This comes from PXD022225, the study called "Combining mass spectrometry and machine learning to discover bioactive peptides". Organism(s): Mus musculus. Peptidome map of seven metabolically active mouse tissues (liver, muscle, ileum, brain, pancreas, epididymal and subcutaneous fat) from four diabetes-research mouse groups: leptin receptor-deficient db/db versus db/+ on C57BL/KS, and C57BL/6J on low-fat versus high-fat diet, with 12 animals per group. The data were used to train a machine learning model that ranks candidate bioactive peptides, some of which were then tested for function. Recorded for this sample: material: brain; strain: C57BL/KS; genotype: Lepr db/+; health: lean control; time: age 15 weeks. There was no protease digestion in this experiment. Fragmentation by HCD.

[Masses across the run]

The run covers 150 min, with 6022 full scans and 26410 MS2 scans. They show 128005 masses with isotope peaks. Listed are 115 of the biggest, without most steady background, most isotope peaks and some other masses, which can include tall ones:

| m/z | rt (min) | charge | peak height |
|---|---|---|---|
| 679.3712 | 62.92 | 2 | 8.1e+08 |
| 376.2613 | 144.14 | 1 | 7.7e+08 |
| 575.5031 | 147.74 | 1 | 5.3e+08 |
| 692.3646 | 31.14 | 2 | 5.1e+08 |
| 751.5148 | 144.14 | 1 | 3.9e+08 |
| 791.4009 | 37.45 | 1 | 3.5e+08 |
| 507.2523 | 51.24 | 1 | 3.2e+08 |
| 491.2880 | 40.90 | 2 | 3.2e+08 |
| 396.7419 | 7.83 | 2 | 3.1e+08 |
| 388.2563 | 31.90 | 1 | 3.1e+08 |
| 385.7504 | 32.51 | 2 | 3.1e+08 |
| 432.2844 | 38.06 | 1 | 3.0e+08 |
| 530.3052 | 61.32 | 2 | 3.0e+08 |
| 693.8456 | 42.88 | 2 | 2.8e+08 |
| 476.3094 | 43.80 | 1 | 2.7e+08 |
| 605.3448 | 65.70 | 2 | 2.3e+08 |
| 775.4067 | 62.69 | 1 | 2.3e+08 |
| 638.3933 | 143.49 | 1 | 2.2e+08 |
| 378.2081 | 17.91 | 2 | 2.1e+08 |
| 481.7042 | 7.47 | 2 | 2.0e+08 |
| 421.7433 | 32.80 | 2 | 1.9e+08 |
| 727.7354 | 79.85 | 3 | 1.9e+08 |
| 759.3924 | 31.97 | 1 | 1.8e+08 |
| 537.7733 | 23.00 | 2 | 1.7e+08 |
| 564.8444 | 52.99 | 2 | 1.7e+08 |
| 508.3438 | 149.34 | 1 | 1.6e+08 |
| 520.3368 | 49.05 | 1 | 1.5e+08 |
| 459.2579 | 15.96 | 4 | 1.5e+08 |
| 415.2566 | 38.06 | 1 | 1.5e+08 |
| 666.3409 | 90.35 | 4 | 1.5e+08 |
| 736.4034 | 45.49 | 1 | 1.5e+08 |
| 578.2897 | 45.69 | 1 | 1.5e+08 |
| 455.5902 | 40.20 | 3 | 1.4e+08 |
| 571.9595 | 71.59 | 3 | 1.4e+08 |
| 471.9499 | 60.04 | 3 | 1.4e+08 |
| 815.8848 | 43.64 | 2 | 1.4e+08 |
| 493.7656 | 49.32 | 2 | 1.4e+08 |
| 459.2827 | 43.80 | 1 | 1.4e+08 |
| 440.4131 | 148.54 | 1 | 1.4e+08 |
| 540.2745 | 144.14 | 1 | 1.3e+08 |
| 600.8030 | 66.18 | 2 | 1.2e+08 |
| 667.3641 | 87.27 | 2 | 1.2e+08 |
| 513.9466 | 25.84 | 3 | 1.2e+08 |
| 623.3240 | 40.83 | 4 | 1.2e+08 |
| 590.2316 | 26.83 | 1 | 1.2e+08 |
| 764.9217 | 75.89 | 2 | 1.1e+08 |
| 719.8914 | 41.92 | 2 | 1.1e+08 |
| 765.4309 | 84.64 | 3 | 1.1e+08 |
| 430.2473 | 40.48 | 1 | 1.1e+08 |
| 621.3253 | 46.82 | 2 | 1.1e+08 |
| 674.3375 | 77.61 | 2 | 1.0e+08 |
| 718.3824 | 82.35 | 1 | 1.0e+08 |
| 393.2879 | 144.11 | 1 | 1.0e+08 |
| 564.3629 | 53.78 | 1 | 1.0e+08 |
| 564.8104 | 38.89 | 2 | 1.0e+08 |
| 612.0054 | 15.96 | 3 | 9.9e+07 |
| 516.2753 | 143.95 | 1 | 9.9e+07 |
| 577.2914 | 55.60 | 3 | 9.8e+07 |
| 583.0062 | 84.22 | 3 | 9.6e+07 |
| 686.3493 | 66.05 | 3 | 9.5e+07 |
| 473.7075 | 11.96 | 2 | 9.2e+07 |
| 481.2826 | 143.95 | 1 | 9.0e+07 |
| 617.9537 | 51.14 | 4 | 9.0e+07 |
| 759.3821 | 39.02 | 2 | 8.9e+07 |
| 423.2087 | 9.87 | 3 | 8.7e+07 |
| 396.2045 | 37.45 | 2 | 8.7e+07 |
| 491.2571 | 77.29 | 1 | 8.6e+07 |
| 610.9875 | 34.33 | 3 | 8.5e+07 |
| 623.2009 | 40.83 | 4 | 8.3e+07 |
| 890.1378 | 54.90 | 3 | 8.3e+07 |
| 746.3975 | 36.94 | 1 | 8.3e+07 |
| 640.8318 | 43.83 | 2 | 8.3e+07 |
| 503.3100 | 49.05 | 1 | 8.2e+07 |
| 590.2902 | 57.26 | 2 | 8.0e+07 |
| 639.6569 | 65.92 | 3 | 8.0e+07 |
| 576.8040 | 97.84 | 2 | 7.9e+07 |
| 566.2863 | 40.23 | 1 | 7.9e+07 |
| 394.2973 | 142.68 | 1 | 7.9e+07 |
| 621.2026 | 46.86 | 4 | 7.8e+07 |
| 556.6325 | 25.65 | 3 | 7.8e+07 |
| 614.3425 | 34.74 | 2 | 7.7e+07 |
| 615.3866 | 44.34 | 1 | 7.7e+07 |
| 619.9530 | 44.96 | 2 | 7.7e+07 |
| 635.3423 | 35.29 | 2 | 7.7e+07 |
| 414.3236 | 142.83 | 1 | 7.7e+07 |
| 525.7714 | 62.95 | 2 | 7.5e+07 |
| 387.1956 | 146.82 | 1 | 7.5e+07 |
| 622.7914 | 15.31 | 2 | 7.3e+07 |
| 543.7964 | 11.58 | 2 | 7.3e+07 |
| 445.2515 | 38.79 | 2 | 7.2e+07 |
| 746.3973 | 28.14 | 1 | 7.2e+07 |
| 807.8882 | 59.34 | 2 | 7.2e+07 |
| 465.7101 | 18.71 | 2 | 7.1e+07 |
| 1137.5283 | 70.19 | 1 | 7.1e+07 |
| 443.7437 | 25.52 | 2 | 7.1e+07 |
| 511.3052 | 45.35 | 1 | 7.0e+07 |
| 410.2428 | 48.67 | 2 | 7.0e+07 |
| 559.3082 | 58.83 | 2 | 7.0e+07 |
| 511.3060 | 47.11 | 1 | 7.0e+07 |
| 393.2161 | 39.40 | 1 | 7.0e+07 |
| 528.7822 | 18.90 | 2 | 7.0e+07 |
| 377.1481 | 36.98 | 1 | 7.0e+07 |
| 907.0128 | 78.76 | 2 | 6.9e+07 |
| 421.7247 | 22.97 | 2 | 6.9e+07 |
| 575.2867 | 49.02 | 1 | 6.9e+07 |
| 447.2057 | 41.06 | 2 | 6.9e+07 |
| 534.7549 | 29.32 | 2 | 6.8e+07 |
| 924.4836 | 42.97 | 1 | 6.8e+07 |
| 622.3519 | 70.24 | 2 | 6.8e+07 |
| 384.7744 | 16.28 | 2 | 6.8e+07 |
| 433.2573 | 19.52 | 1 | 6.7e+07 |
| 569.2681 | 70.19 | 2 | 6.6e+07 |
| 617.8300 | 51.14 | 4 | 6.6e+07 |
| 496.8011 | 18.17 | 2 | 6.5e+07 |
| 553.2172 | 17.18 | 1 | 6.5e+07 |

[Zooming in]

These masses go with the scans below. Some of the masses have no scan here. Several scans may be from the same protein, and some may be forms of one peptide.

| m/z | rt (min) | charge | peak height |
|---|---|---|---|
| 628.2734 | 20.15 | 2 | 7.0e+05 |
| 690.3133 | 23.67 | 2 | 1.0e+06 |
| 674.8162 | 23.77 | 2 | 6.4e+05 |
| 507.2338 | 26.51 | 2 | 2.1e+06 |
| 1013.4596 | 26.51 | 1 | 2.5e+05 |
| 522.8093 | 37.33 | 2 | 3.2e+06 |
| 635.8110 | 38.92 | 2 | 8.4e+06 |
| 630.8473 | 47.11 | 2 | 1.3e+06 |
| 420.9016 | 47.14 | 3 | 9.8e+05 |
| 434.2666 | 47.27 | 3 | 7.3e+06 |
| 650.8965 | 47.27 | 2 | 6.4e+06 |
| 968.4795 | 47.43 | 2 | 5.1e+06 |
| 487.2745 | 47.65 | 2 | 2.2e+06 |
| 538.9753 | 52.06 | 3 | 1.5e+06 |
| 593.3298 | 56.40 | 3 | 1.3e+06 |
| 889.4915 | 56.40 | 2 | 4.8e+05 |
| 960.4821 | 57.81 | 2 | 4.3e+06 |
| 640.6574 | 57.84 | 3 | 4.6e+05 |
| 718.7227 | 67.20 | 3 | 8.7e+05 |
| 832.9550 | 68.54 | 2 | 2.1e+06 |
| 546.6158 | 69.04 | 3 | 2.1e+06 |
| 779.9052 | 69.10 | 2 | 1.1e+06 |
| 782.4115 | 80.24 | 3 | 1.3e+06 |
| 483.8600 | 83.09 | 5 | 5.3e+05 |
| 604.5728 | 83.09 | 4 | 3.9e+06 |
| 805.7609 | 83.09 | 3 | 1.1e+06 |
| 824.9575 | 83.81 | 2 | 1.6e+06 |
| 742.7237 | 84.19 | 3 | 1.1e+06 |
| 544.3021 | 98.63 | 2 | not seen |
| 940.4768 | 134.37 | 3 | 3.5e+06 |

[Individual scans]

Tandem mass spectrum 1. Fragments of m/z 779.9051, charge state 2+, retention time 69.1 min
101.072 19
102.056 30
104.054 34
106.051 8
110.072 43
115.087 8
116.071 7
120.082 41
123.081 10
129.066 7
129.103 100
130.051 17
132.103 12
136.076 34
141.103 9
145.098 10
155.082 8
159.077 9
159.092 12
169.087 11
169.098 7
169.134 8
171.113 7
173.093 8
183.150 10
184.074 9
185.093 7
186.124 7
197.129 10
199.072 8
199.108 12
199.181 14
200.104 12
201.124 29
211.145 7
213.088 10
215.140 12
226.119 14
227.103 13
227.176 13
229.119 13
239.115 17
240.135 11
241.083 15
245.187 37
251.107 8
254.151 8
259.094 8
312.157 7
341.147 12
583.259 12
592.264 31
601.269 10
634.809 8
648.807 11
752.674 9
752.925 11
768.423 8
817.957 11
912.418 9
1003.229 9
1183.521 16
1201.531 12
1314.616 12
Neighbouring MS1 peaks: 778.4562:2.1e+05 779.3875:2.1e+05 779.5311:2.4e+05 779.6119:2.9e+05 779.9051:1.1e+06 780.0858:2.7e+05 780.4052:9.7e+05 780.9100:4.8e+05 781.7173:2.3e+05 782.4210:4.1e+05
Proposed peptide: THSLGGGTGSGMGTLLI (prob. 90%)
Source protein: Tubulin beta-2A chain (Tubb2a, Q7TMM9) (or a close relative)
Fragment annotation:
mz,ion
110.072,H immonium
245.187,y2
104.054,M immonium
592.264,b14-H2O++
239.115,b2
1183.521,b14-H2O
227.176,y2-H2O
132.103,y1
1314.616,b15
1201.531,b14
648.807,b15-H2O++
601.269,b14++
912.418,b11

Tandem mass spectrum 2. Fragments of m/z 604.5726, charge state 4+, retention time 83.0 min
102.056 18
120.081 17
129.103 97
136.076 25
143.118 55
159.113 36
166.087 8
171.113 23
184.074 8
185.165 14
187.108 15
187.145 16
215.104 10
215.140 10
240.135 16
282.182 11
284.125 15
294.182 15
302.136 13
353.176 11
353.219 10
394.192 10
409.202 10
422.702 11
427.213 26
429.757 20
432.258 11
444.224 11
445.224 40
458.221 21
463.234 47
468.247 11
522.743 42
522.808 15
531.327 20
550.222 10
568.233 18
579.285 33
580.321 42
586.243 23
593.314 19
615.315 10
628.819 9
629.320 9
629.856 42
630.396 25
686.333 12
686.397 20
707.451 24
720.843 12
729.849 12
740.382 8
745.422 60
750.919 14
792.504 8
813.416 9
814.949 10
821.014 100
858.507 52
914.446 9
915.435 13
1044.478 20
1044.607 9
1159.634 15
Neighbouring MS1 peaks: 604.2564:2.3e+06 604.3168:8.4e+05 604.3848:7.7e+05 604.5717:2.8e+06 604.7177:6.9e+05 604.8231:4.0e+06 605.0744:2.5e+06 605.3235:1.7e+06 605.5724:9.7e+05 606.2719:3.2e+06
Proposed peptide: AKGHYTEGAELVDSVLDVVRKE (prob. 95%)
Source protein: Tubulin beta-2A chain (Tubb2a, Q7TMM9) (or a close relative)
Fragment annotation:
mz,ion
745.422,y6
858.507,y7
522.743,b10++
629.856,y11++
580.321,y10++
159.113,int. SV-CO
579.285,b11++
136.076,Y immonium
630.396,y5
458.221,b9++
429.757,y7++
1044.478,b10
531.327,y4
686.397,y12++
102.056,E immonium
240.135,b3-NH3
522.808,y9++
187.108,int. SV
1159.634,y10
284.125,int. VDS-H2O
750.919,y13++
915.435,b9
302.136,int. VDS
686.333,b13++
720.843,b14-H2O++
729.849,b14++
432.258,y3
422.702,b8++
814.949,y15++
215.104,int. VD
394.192,b7++
1044.607,y9
629.320,b12++ isotope
628.819,b12++

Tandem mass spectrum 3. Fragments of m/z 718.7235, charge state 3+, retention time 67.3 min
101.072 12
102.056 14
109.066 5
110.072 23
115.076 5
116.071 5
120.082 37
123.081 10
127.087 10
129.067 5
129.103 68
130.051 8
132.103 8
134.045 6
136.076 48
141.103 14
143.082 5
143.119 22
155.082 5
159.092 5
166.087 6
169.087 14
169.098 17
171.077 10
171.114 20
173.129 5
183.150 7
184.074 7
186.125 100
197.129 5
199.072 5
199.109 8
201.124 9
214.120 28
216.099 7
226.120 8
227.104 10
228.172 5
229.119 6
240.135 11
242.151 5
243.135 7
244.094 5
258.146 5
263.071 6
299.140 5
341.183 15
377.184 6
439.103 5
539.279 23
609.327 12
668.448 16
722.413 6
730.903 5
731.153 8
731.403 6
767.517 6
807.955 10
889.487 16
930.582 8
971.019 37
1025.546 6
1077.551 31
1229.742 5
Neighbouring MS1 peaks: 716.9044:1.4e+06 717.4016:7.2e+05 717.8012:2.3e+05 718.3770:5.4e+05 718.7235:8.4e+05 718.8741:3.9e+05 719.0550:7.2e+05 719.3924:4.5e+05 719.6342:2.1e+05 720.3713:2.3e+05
Proposed peptide: NVYYNEAAGNKYVPRAILV (prob. 90%)
Source protein: Tubulin beta-2A chain (Tubb2a, Q7TMM9)
Fragment annotation:
mz,ion
186.125,a2
136.076,Y immonium
971.019,y17++
214.120,b2
889.487,y16++
668.448,y6
102.056,E immonium
807.955,y15++
930.582,y8
377.184,b3
767.517,y7
1229.742,y11

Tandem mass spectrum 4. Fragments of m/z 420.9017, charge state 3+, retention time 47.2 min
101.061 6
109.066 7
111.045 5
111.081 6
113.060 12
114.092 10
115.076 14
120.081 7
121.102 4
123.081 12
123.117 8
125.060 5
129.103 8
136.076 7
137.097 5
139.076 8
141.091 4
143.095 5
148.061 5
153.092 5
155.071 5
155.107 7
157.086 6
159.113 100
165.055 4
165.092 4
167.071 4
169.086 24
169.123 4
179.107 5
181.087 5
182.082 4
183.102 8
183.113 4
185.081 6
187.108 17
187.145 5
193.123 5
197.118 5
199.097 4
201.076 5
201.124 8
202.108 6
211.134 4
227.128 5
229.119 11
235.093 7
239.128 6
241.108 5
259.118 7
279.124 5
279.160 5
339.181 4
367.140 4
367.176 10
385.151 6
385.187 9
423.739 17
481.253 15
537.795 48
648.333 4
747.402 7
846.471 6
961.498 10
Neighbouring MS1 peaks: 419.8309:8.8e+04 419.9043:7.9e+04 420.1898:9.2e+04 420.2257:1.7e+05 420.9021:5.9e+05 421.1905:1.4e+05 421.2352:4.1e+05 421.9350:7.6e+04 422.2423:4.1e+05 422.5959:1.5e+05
Proposed peptide: SVLDVVRKESE (prob. 99%)
Source protein: Tubulin beta-2A chain (Tubb2a, Q7TMM9) (or a close relative)
Fragment annotation:
mz,ion
159.113,a2
537.795,y9++
187.108,b2
423.739,y7++
481.253,y8++
229.119,int. LD
961.498,y8
201.124,int. LD-CO
747.402,y6
235.093,y2
846.471,y7
148.061,y1
648.333,y5

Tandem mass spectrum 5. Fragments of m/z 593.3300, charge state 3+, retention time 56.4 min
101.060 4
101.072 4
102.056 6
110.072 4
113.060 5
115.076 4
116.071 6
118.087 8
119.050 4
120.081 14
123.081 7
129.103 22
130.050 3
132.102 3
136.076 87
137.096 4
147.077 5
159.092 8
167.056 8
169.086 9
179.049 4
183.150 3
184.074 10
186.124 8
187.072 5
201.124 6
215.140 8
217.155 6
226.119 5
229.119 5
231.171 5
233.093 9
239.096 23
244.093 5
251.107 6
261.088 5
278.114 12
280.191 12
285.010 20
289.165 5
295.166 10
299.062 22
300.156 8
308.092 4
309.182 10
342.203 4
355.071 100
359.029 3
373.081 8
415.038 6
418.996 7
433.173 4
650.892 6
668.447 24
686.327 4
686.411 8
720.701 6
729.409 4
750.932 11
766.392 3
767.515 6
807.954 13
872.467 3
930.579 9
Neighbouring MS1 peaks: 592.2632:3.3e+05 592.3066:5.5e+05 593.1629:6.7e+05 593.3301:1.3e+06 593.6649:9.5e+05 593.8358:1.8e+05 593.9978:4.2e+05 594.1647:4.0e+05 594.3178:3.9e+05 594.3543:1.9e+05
Compared with scan 3, the neutral mass is about 376.18 Da lighter. The peaks in common include that scan's y6, y7, y8 and y15++.
Proposed peptide: YNEAAGNKYVPRAILV (prob. 99%)
Source protein: Tubulin beta-2A chain (Tubb2a, Q7TMM9)
Fragment annotation:
mz,ion
136.076,Y immonium
668.447,y6
807.954,y15++
278.114,b2
750.932,y14++
930.579,y8
686.411,y13++
118.087,y1
767.515,y7
102.056,E immonium
650.892,y12++
231.171,y2
261.088,b2-NH3

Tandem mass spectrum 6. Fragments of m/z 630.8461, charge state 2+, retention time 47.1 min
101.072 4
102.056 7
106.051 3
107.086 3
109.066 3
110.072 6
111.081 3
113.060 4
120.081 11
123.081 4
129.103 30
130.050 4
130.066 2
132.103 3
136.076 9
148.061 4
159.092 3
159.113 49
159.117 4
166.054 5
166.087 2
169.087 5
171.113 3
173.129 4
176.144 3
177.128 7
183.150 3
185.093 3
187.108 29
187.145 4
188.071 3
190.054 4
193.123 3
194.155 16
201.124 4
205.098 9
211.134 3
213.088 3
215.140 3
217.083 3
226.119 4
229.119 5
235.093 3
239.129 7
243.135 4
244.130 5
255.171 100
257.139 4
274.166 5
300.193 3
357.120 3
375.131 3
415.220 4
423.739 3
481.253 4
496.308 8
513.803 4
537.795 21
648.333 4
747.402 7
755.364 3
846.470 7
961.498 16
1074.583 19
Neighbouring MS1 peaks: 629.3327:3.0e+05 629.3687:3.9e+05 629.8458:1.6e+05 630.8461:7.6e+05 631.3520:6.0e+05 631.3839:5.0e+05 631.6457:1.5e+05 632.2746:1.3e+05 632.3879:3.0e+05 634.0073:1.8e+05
Same neutral mass as scan 4, in a different charge state and at about the same time. Recurring here: scan 4's y2, y5, y6, y7, y7++, y8, y8++ and y9++.
Proposed peptide: SVLDVVRKESE (prob. 99%)
Source protein: Tubulin beta-2A chain (Tubb2a, Q7TMM9) (or a close relative)
Fragment annotation:
mz,ion
159.113,a2
187.108,b2
537.795,y9++
1074.583,y9
961.498,y8
846.470,y7
747.402,y6
102.056,E immonium
513.803,b9++
148.061,y1
481.253,y8++
415.220,b4
648.333,y5
130.050,y1-H2O
235.093,y2
423.739,y7++
300.193,b3
217.083,y2-H2O

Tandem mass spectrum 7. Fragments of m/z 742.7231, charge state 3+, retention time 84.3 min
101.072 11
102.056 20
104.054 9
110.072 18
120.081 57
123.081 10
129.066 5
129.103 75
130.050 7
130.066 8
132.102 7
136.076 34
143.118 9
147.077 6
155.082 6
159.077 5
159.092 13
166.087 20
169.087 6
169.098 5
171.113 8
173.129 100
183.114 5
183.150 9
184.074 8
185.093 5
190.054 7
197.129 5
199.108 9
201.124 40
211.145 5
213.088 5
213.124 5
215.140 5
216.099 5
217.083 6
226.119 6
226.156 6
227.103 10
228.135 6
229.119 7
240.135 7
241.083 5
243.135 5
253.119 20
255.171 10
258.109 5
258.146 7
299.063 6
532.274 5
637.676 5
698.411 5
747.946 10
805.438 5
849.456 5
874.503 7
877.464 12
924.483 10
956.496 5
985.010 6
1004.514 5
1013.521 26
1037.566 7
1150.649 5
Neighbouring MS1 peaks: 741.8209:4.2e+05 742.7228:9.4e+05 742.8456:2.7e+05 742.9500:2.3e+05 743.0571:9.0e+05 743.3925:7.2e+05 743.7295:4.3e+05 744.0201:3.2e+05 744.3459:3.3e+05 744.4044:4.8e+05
Proposed peptide: SLGGGTGSGMGTLLISKIREEY (prob. 90%)
Source protein: Tubulin beta-2A chain (Tubb2a, Q7TMM9) (or a close relative)
Fragment annotation:
mz,ion
173.129,a2
201.124,b2
136.076,Y immonium
1013.521,y20++
102.056,E immonium
877.464,y16++
924.483,y7
104.054,M immonium
258.146,b3
240.135,b3-H2O
1037.566,y8
228.135,int. LGG
985.010,y19++
216.099,int. GGT
805.438,y14++
1004.514,y20-H2O++
956.496,y18++
183.114,b2-H2O
1150.649,y9

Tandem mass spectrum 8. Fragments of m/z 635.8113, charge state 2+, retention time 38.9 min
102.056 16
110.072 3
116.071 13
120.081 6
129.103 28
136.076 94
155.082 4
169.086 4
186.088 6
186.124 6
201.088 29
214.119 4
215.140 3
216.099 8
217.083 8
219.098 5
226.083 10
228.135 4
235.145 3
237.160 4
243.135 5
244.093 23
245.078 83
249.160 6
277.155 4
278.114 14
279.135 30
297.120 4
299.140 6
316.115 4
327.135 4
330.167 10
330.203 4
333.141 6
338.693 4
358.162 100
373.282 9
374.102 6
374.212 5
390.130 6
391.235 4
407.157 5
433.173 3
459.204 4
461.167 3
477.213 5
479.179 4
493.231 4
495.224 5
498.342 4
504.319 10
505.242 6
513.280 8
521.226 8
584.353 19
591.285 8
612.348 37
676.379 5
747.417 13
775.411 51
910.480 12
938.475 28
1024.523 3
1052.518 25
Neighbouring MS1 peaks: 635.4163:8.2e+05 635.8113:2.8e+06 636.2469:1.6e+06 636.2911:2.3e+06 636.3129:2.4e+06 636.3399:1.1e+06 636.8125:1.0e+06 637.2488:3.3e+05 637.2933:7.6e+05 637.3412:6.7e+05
Proposed peptide: ERINVYYNEA (prob. 99%)
Source protein: Tubulin beta-2A chain (Tubb2a, Q7TMM9) (or a close relative)
Fragment annotation:
mz,ion
136.076,Y immonium
775.411,b6
612.348,b5
201.088,y2-H2O
938.475,b7
1052.518,b8
584.353,a5
102.056,a1
747.417,a6
910.480,a7
513.280,b4
591.285,b9++
333.141,y3
407.157,int. YNE
219.098,y2
316.115,y3-NH3
479.179,y4-NH3
1024.523,a8

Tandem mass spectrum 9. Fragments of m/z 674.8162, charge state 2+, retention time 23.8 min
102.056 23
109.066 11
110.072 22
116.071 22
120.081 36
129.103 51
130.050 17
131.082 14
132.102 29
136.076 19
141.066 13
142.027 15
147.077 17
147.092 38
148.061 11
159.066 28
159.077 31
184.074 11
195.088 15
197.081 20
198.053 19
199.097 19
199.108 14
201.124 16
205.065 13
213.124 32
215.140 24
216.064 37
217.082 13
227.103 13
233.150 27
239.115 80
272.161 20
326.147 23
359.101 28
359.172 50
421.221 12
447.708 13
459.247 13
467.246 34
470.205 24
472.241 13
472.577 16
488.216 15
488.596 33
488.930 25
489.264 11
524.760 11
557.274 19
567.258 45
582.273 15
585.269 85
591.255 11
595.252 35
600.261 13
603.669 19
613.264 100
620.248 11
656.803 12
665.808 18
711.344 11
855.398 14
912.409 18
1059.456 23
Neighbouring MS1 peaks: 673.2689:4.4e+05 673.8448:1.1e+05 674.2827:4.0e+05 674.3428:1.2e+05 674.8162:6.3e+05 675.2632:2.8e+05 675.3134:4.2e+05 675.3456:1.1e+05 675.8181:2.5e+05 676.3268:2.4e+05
Proposed peptide: THSLGGGTGSGM[+15.9949]GTL (prob. 99%)
Source protein: Tubulin beta-2A chain (Tubb2a, Q7TMM9) (or a close relative)
Fragment annotation:
mz,ion
239.115,b2
132.102,y1
233.150,y2
215.140,y2-H2O
326.147,b3
1059.456,b12
110.072,H immonium
272.161,y3-H2O
665.808,precursor-H2O++
855.398,b10
447.708,b11-H2O++
600.261,b14-H2O++
421.221,b4-H2O
711.344,b8

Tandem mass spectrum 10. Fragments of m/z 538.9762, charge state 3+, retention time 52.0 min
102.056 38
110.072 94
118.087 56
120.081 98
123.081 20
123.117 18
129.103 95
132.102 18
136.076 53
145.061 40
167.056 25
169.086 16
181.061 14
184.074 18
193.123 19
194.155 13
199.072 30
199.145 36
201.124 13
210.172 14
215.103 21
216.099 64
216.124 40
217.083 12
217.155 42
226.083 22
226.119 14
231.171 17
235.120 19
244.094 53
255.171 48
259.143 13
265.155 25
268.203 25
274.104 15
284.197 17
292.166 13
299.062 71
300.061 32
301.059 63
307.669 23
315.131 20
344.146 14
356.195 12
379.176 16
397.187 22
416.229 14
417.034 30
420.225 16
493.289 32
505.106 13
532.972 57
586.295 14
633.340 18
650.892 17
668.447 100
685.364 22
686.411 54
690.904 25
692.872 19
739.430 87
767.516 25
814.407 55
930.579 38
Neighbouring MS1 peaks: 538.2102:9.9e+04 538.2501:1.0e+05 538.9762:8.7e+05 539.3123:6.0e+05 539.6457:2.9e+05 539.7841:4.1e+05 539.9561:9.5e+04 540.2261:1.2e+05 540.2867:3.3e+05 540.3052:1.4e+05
Compared with scan 5, the neutral mass is about 163.06 Da lighter. Shared peaks include that scan's y1, y2, y6, y7, y8, y12++ and y13++.
Proposed peptide: NEAAGNKYVPRAILV (prob. 99%)
Source protein: Tubulin beta-2A chain (Tubb2a, Q7TMM9)
Fragment annotation:
mz,ion
668.447,y6
216.099,a2
532.972,precursor-H2O+++
118.087,y1
686.411,y13++
244.094,b2
136.076,Y immonium
930.579,y8
102.056,E immonium
767.516,y7
226.083,b2-H2O
315.131,b3
692.872,b13++
231.171,y2
650.892,y12++

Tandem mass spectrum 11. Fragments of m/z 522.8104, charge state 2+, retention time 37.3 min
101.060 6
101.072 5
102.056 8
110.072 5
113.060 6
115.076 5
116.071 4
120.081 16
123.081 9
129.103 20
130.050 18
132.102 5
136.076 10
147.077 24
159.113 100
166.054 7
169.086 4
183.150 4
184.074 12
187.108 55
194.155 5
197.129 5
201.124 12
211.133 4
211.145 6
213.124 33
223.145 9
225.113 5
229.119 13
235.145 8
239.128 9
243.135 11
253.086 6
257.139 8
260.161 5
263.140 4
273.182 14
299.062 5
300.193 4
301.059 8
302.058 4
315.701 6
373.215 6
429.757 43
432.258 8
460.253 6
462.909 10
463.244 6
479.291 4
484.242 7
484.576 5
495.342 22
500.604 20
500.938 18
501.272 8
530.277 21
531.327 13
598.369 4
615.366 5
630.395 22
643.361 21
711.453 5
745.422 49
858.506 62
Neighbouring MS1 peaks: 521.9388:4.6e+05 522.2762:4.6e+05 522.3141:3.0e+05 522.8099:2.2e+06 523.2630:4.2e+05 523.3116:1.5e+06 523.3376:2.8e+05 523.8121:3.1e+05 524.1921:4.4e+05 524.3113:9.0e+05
Against scan 6, the neutral mass is about 216.07 Da lighter. The peaks in common include that scan's b2 and b3. Shifted by that mass, divided by the ion's charge: scan 6's y5 to 432.258 (y3 here), y6 to 531.327 (y4 here), y7 to 630.395 (y5 here), y7++ to 315.701 (y5++ here), y8 to 745.422 (y6 here).
Proposed peptide: SVLDVVRKE (prob. 99%)
Source protein: Tubulin beta-2A chain (Tubb2a, Q7TMM9) (or a close relative)
Fragment annotation:
mz,ion
159.113,a2
858.506,y7
187.108,b2
745.422,y6
429.757,y7++
630.395,y5
130.050,y1-H2O
531.327,y4
229.119,int. LD
201.124,int. LD-CO
102.056,E immonium
432.258,y3
315.701,y5++
373.215,y6++
300.193,b3
479.291,y8++

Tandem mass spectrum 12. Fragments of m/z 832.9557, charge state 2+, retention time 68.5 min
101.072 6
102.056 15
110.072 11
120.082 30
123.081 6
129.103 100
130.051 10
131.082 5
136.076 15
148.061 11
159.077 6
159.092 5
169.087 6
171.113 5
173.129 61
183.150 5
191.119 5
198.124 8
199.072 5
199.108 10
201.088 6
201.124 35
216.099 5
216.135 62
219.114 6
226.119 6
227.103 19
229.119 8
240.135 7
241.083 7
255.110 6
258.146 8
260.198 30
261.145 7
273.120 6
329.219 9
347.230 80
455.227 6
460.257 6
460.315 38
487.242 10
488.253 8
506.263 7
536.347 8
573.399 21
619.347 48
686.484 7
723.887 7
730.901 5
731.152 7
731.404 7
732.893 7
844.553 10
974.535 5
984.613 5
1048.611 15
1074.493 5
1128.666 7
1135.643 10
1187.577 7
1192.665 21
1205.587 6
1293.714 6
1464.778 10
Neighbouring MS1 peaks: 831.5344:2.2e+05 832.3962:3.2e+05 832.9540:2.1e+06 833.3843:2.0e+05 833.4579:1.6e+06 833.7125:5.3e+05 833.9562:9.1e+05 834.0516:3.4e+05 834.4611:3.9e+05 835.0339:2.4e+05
Against scan 7, this peptide measures about 561.25 Da lighter. The peaks in common include scan 7's b2 and b3. Moved by the same mass, divided by the ion's charge: that scan's y20++ to 732.893 (y16++ here).
Proposed peptide: SLGGGTGSGM[+15.9949]GTLLISKI (prob. 99%)
Source protein: Tubulin beta-2A chain (Tubb2a, Q7TMM9) (or a close relative)
Fragment annotation:
mz,ion
347.230,y3
216.135,int. SK
173.129,a2
460.315,y4
201.124,b2
260.198,y2
573.399,y5
1192.665,y12
1048.611,y10
1135.643,y11
1464.778,y16
844.553,y8
329.219,y3-H2O
198.124,int. SK-H2O
258.146,b3
723.887,y16-H2O++
240.135,b3-H2O
686.484,y6
1128.666,y12-CH4SO
1187.577,b14-H2O
732.893,y16++
159.077,int. GT
273.120,int. GGGT
455.227,b6-H2O
1293.714,y13
1205.587,b14
131.082,int. GT-CO
1074.493,b13-H2O
216.099,int. GGT
984.613,y10-CH4SO
171.113,int. LG

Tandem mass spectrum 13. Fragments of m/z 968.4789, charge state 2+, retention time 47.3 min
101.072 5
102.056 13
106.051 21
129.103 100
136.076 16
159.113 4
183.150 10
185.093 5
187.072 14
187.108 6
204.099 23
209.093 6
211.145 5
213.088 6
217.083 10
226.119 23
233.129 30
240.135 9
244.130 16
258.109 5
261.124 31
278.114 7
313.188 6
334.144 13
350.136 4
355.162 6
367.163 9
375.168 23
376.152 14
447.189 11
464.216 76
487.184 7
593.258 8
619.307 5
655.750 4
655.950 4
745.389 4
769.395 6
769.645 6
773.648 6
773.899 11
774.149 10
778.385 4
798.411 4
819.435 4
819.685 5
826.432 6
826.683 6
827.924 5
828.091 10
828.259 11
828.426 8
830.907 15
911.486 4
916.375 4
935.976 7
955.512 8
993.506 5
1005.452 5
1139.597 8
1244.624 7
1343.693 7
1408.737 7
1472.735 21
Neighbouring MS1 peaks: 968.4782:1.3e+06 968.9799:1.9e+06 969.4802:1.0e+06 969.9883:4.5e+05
Proposed peptide: SVM[+15.9949]PSPKVSDTVVEPYNA (prob. 90%)
Source protein: Tubulin beta-2A chain (Tubb2a, Q7TMM9) (or a close relative)
Fragment annotation:
mz,ion
464.216,y4
375.168,int. PYN
204.099,y2
1472.735,b14
136.076,Y immonium
187.072,y2-NH3
102.056,E immonium
334.144,b3
447.189,y4-NH3
367.163,y3
593.258,y5
1244.624,b12
1408.737,b14-CH4SO
1343.693,b13
187.108,b2
313.188,int. SPK
159.113,a2
350.136,y3-NH3

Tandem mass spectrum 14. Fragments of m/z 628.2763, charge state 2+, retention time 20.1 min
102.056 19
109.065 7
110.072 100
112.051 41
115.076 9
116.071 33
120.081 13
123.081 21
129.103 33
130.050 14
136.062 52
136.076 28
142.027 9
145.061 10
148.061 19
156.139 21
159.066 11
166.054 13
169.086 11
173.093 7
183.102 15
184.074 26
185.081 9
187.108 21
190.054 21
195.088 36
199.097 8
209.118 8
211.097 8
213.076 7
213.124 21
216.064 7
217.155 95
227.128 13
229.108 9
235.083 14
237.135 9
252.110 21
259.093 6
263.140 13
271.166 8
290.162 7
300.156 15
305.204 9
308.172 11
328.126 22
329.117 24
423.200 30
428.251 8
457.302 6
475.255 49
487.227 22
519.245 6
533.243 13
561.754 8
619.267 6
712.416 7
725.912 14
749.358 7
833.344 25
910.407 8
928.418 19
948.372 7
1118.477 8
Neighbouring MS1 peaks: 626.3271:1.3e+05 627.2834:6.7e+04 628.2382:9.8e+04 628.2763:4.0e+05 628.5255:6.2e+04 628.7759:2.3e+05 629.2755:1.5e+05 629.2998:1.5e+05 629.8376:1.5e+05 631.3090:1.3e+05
Proposed peptide: HGIDPTGSYHGD (prob. 99%)
Source protein: Tubulin beta-2A chain (Tubb2a, Q7TMM9) (or a close relative)
Fragment annotation:
mz,ion
110.072,H immonium
195.088,b2
423.200,b4
136.076,Y immonium
833.344,y8
328.126,y3
928.418,b9
533.243,b10++
308.172,b3
910.407,b9-H2O
1118.477,y11
561.754,b11++
290.162,b3-H2O
948.372,y9
619.267,precursor-H2O++

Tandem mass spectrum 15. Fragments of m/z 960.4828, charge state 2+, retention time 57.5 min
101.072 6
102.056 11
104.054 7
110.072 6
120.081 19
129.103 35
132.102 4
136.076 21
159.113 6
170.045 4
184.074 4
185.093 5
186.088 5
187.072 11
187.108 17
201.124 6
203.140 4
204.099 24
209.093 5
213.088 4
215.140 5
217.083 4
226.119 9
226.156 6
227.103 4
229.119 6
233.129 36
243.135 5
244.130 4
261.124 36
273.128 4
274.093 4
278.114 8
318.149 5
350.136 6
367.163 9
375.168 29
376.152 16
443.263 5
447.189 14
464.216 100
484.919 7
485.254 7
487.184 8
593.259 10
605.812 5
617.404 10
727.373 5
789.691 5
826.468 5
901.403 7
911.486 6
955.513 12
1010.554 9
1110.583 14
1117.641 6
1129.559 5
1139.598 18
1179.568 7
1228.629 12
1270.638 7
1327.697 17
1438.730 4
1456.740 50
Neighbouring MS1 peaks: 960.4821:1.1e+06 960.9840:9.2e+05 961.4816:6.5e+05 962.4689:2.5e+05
Relative to scan 13, the neutral mass is about 15.99 Da lighter. Recurring here: scan 13's b2, y2, y3, y4 and y5. Moved by the same mass: scan 13's b3 to 318.149, b12 to 1228.629, b13 to 1327.697, b14 to 1456.740.
Proposed peptide: SVMPSPKVSDTVVEPYNA (prob. 99%)
Source protein: Tubulin beta-2A chain (Tubb2a, Q7TMM9) (or a close relative)
Fragment annotation:
mz,ion
464.216,y4
1456.740,b14
261.124,int. PY
233.129,int. PY-CO
375.168,int. PYN
204.099,y2
136.076,Y immonium
1327.697,b13
187.108,b2
447.189,y4-NH3
1228.629,b12
187.072,y2-NH3
102.056,E immonium
593.259,y5
367.163,y3
278.114,int. YN
104.054,M immonium
201.124,int. TV
159.113,a2
229.119,int. VE
226.156,int. PK
350.136,y3-NH3
1129.559,b11
318.149,b3
185.093,int. PS
605.812,b12-H2O++
186.088,y2-H2O
209.093,int. EP-H2O
1438.730,b14-H2O
217.083,int. DT
227.103,int. EP

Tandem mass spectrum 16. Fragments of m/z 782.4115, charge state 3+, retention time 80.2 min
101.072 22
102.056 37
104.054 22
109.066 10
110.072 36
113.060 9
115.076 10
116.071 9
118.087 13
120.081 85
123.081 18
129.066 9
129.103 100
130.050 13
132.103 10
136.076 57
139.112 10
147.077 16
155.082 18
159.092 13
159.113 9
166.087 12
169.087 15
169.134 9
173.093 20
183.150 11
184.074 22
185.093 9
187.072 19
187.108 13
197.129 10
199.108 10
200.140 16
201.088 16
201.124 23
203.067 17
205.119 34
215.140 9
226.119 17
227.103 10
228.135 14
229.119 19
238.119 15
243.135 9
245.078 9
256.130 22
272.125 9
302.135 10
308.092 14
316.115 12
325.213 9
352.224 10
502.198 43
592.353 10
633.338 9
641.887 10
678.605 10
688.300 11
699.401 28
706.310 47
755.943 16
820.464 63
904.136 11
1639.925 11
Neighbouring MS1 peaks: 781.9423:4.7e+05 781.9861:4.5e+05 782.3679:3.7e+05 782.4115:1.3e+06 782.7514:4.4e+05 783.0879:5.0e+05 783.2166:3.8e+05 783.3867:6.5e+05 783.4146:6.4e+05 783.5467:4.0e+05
Proposed peptide: AGNKYVPRAILVDLEPGTMDSV (prob. 90%)
Source protein: Tubulin beta-2A chain (Tubb2a, Q7TMM9)
Fragment annotation:
mz,ion
820.464,b15++
136.076,Y immonium
706.310,y7
502.198,int. PGTMD
102.056,E immonium
205.119,y2
699.401,b13++
104.054,M immonium
256.130,int. PGT
101.072,a2
755.943,b14++
238.119,int. PGT-H2O
187.108,y2-H2O
118.087,y1
1639.925,b15
688.300,y7-H2O
641.887,b12++
302.135,y3-H2O
592.353,b11++
129.066,b2
633.338,b6

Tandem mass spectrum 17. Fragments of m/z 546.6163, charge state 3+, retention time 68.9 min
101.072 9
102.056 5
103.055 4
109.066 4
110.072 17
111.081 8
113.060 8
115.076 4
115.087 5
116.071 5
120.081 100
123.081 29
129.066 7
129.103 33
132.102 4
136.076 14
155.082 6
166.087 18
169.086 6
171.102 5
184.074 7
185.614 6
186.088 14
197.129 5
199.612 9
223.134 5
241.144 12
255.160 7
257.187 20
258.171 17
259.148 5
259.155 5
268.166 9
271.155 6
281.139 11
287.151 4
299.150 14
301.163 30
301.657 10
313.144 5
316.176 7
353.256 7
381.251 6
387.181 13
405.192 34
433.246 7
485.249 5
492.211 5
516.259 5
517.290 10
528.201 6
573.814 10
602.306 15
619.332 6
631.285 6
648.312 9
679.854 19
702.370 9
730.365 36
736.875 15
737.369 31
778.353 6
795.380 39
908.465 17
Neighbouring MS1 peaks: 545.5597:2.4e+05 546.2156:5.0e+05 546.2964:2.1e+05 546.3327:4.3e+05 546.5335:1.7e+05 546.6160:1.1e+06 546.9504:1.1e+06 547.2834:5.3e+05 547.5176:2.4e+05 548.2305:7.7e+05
Proposed peptide: RSGPFGQIFRPDNF (prob. 50%); RSGPFGQLFRPDNF (prob. 50%)
Mass alone cannot separate the I and L versions.
Source protein: Tubulin beta-2A chain (Tubb2a, Q7TMM9) (or a close relative)
Fragment annotation for the leading candidate:
mz,ion
120.081,F immonium
795.380,y6
730.365,b7
301.163,b3
679.854,b12++
166.087,y1
908.465,y7
736.875,b13++
602.306,b6
186.088,int. GQ
573.814,b10++
301.657,b6++
702.370,a7
199.612,b4++
648.312,y5
101.072,Q immonium
155.082,int. GP
778.353,y6-NH3
631.285,y5-NH3
492.211,y4
516.259,int. FRPD

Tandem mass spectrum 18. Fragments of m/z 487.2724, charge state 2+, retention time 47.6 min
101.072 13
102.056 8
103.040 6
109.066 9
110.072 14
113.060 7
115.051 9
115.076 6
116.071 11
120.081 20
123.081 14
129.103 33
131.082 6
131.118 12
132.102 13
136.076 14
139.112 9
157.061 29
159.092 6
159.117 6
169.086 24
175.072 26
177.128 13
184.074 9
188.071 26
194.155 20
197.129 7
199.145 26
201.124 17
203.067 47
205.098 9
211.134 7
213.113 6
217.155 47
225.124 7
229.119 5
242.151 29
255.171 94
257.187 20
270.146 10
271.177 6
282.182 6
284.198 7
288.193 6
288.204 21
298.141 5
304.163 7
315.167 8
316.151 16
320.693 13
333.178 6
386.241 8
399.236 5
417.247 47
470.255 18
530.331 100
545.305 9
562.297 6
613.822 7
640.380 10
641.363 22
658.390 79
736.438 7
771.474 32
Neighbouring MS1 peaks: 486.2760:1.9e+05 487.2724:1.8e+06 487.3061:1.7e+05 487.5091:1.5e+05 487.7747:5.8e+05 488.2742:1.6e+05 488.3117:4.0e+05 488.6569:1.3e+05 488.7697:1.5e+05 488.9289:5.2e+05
Proposed peptide: SDLQLERI (prob. 98%)
Source protein: Tubulin beta-2A chain (Tubb2a, Q7TMM9) (or a close relative)
Fragment annotation:
mz,ion
530.331,y4
658.390,y5
203.067,b2
417.247,y3
771.474,y6
175.072,a2
641.363,y5-NH3
288.204,y2
316.151,b3
132.102,y1
101.072,Q immonium
320.693,y5-H2O++
640.380,y5-H2O
102.056,E immonium
386.241,y6++
271.177,y2-NH3
399.236,y3-H2O
298.141,b3-H2O

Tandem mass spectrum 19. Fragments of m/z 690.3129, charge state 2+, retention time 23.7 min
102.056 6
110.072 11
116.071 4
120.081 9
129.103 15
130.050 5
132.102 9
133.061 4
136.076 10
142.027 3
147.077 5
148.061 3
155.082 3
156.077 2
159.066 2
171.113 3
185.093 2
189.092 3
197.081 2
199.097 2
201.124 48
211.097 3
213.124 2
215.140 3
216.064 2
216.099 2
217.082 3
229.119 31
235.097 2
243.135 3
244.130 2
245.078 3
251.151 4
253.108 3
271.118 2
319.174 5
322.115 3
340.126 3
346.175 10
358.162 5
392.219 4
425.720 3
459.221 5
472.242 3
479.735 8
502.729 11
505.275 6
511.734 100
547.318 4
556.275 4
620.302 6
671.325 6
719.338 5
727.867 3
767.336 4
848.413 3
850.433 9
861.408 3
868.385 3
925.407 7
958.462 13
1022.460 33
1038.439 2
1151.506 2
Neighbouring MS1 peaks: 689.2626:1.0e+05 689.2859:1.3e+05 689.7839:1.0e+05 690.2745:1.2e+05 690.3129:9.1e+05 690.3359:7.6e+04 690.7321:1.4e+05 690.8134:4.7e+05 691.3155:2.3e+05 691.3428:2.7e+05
Proposed peptide: DLEPGTM[+15.9949]DSVRSG (prob. 99%)
Source protein: Tubulin beta-2A chain (Tubb2a, Q7TMM9) (or a close relative)
Fragment annotation:
mz,ion
511.734,y10++
201.124,a2
1022.460,y10
229.119,b2
958.462,y10-CH4SO
502.729,y10-H2O++
479.735,y10-CH4SO++
925.407,y9
102.056,E immonium
620.302,y6
505.275,y5
358.162,b3
319.174,y3
767.336,y7
155.082,int. PG
861.408,y9-CH4SO
868.385,y8
243.135,int. LE
215.140,int. LE-CO
1151.506,y11

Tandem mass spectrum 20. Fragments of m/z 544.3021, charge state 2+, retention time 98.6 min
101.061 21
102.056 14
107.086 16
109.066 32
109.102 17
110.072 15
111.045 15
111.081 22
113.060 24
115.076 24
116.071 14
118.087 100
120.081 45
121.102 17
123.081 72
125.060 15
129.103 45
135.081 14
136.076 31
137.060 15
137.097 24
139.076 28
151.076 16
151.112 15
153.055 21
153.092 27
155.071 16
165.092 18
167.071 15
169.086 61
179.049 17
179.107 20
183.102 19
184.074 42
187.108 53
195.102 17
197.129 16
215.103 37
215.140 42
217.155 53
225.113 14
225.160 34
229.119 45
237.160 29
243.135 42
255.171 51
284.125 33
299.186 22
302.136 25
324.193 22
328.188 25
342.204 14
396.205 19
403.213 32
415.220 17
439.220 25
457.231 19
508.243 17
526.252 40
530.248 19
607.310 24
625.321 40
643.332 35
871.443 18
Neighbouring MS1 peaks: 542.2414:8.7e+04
Proposed peptide: ELVDSVLDVV (prob. 95%)
Source protein: Tubulin beta-2A chain (Tubb2a, Q7TMM9) (or a close relative)
Fragment annotation:
mz,ion
118.087,y1
217.155,y2
215.140,a2
243.135,b2
526.252,b5-H2O
625.321,b6-H2O
643.332,b6
284.125,int. VDS-H2O
302.136,int. VDS
328.188,int. LVD
439.220,b4-H2O
324.193,b3-H2O
457.231,b4
871.443,b8
415.220,int. LVDS
342.204,b3
102.056,a1

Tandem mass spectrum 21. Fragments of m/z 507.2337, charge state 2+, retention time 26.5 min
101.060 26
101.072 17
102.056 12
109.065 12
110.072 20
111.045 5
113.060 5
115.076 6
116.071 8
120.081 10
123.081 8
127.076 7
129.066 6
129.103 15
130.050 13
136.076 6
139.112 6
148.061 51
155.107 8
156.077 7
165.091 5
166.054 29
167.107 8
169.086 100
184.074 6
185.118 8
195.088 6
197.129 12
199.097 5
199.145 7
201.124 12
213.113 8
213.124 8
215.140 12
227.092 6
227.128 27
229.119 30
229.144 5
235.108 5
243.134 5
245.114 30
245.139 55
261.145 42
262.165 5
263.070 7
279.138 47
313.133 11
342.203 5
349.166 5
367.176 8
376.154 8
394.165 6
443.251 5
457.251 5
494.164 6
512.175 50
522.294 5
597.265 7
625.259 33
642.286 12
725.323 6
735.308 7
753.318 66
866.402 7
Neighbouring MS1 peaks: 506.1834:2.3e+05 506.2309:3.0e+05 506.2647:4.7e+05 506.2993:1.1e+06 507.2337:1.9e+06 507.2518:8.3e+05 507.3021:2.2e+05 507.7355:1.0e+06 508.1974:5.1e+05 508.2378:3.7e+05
Proposed peptide: HGDSDLQLE (prob. 99%)
Source protein: Tubulin beta-2A chain (Tubb2a, Q7TMM9) (or a close relative)
Fragment annotation:
mz,ion
753.318,b7
148.061,y1
512.175,b5
261.145,y2
625.259,b6
110.072,H immonium
101.072,Q immonium
130.050,y1-H2O
102.056,E immonium
313.133,b6++
597.265,a6
735.308,b7-H2O
866.402,b8
494.164,b5-H2O
195.088,b2
725.323,a7
243.134,y2-H2O

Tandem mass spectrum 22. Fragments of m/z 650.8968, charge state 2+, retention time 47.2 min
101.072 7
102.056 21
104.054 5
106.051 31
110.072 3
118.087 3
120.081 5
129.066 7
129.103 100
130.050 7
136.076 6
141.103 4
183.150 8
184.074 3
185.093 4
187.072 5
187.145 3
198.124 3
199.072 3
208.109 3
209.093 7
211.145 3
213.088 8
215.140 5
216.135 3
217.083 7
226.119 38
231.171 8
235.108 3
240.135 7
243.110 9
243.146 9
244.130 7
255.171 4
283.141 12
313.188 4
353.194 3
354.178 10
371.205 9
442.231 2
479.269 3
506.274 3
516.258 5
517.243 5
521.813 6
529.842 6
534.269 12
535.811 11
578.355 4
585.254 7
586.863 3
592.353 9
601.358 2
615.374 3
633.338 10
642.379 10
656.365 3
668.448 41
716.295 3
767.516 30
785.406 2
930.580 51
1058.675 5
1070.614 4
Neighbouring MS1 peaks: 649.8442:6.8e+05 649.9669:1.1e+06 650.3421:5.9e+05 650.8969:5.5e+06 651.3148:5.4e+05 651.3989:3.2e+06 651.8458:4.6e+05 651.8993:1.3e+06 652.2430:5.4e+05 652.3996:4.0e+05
Compared with scan 10, the neutral mass is about 314.13 Da lighter. Recurring here: scan 10's y1, y2, y6, y7 and y8. Moved by the same mass, divided by the ion's charge: scan 10's b13++ to 535.811 (b10++ here).
Proposed peptide: AGNKYVPRAILV (prob. 99%)
Source protein: Tubulin beta-2A chain (Tubb2a, Q7TMM9)
Fragment annotation:
mz,ion
930.580,y8
668.448,y6
767.516,y7
534.269,b5
535.811,b10++
642.379,precursor-NH3++
354.178,b4-NH3
633.338,b6
243.110,b3
243.146,int. NK
592.353,b11++
371.205,b4
231.171,y2
101.072,a2
129.066,b2
529.842,y9++
136.076,Y immonium
517.243,b5-NH3
516.258,b5-H2O
1058.675,y9
1070.614,b10
578.355,y10-NH3++
506.274,a5
353.194,b4-H2O
118.087,y1
479.269,b9++
586.863,y10++
615.374,y11++

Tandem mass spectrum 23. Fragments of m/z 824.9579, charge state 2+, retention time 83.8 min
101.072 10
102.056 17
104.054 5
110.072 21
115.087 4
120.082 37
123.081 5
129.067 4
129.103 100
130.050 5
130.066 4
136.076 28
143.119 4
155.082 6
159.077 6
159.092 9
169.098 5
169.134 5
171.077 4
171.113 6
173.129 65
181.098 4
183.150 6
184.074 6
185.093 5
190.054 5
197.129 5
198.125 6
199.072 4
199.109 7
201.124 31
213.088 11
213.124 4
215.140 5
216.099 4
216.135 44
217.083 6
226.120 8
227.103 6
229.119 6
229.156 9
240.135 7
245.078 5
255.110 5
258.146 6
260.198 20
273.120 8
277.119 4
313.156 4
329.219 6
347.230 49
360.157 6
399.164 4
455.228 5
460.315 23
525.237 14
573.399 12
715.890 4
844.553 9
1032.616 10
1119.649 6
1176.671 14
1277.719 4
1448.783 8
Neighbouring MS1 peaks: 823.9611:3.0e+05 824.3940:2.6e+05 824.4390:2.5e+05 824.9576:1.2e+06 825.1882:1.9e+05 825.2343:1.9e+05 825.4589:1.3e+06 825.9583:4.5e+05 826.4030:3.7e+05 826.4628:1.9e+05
Relative to scan 12, the neutral mass is about 16.00 Da lighter. The peaks in common include that scan's b2, b3, y2, y3, y4, y5 and y8. Shifted by that mass: scan 12's y10 to 1032.616, y11 to 1119.649, y12 to 1176.671, y13 to 1277.719, y16 to 1448.783.
Proposed peptide: SLGGGTGSGMGTLLISKI (prob. 99%)
Source protein: Tubulin beta-2A chain (Tubb2a, Q7TMM9) (or a close relative)
Fragment annotation:
mz,ion
173.129,a2
347.230,y3
201.124,b2
460.315,y4
260.198,y2
1176.671,y12
573.399,y5
1032.616,y10
844.553,y8
1448.783,y16
273.120,int. GGGT
240.135,b3-H2O
258.146,b3
1119.649,y11
329.219,y3-H2O
455.228,b6-H2O
104.054,M immonium
216.099,int. GGT
1277.719,y13
715.890,y16-H2O++

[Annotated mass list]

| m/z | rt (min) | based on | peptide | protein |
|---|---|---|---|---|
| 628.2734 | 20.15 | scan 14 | HGIDPTGSYHGD | Tubb2a (or a close relative) |
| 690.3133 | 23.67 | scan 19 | DLEPGTM[+15.9949]DSVRSG | Tubb2a (or a close relative) |
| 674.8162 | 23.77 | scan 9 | THSLGGGTGSGM[+15.9949]GTL | Tubb2a (or a close relative) |
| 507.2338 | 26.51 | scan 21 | HGDSDLQLE | Tubb2a (or a close relative) |
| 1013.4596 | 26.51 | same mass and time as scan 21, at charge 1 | HGDSDLQLE | Tubb2a (or a close relative) |
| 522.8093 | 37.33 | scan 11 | SVLDVVRKE | Tubb2a (or a close relative) |
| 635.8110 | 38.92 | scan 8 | ERINVYYNEA | Tubb2a (or a close relative) |
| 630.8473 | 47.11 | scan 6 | SVLDVVRKESE | Tubb2a (or a close relative) |
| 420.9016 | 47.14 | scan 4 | SVLDVVRKESE | Tubb2a (or a close relative) |
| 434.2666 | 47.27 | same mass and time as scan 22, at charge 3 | AGNKYVPRAILV | Tubb2a |
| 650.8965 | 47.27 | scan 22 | AGNKYVPRAILV | Tubb2a |
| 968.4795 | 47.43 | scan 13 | SVM[+15.9949]PSPKVSDTVVEPYNA | Tubb2a (or a close relative) |
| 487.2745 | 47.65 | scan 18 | SDLQLERI | Tubb2a (or a close relative) |
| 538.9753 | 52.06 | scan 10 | NEAAGNKYVPRAILV | Tubb2a |
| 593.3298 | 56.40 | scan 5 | YNEAAGNKYVPRAILV | Tubb2a |
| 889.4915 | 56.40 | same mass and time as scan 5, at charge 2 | YNEAAGNKYVPRAILV | Tubb2a |
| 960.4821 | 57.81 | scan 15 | SVMPSPKVSDTVVEPYNA | Tubb2a (or a close relative) |
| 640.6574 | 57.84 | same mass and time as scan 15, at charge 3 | SVMPSPKVSDTVVEPYNA | Tubb2a (or a close relative) |
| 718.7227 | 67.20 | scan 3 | NVYYNEAAGNKYVPRAILV | Tubb2a |
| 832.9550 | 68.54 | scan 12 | SLGGGTGSGM[+15.9949]GTLLISKI | Tubb2a (or a close relative) |
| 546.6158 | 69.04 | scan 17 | RSGPFGQIFRPDNF (I or L uncertain) | Tubb2a (or a close relative) |
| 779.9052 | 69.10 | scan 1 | THSLGGGTGSGMGTLLI | Tubb2a (or a close relative) |
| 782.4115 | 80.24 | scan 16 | AGNKYVPRAILVDLEPGTMDSV | Tubb2a |
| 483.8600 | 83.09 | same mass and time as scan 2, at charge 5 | AKGHYTEGAELVDSVLDVVRKE | Tubb2a (or a close relative) |
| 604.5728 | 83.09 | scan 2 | AKGHYTEGAELVDSVLDVVRKE | Tubb2a (or a close relative) |
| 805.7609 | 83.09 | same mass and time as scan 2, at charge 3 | AKGHYTEGAELVDSVLDVVRKE | Tubb2a (or a close relative) |
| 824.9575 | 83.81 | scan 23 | SLGGGTGSGMGTLLISKI | Tubb2a (or a close relative) |
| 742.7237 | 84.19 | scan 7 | SLGGGTGSGMGTLLISKIREEY | Tubb2a (or a close relative) |
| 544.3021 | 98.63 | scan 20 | ELVDSVLDVV | Tubb2a (or a close relative) |
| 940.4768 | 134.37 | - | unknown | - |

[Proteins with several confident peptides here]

- Scans 1, 2, 3, 4, 5, 6, 7, 8, 9, 10, 11, 12, 13, 14, 15, 16, 17, 18, 19, 20, 21, 22 and 23: 20 peptides of Tubulin beta-2A chain (Tubb2a, Q7TMM9). These scans cover residues 28-90, 102-125, 136-159 and 168-185 of its 445 residues. 15 of the peptides could also come from a close relative.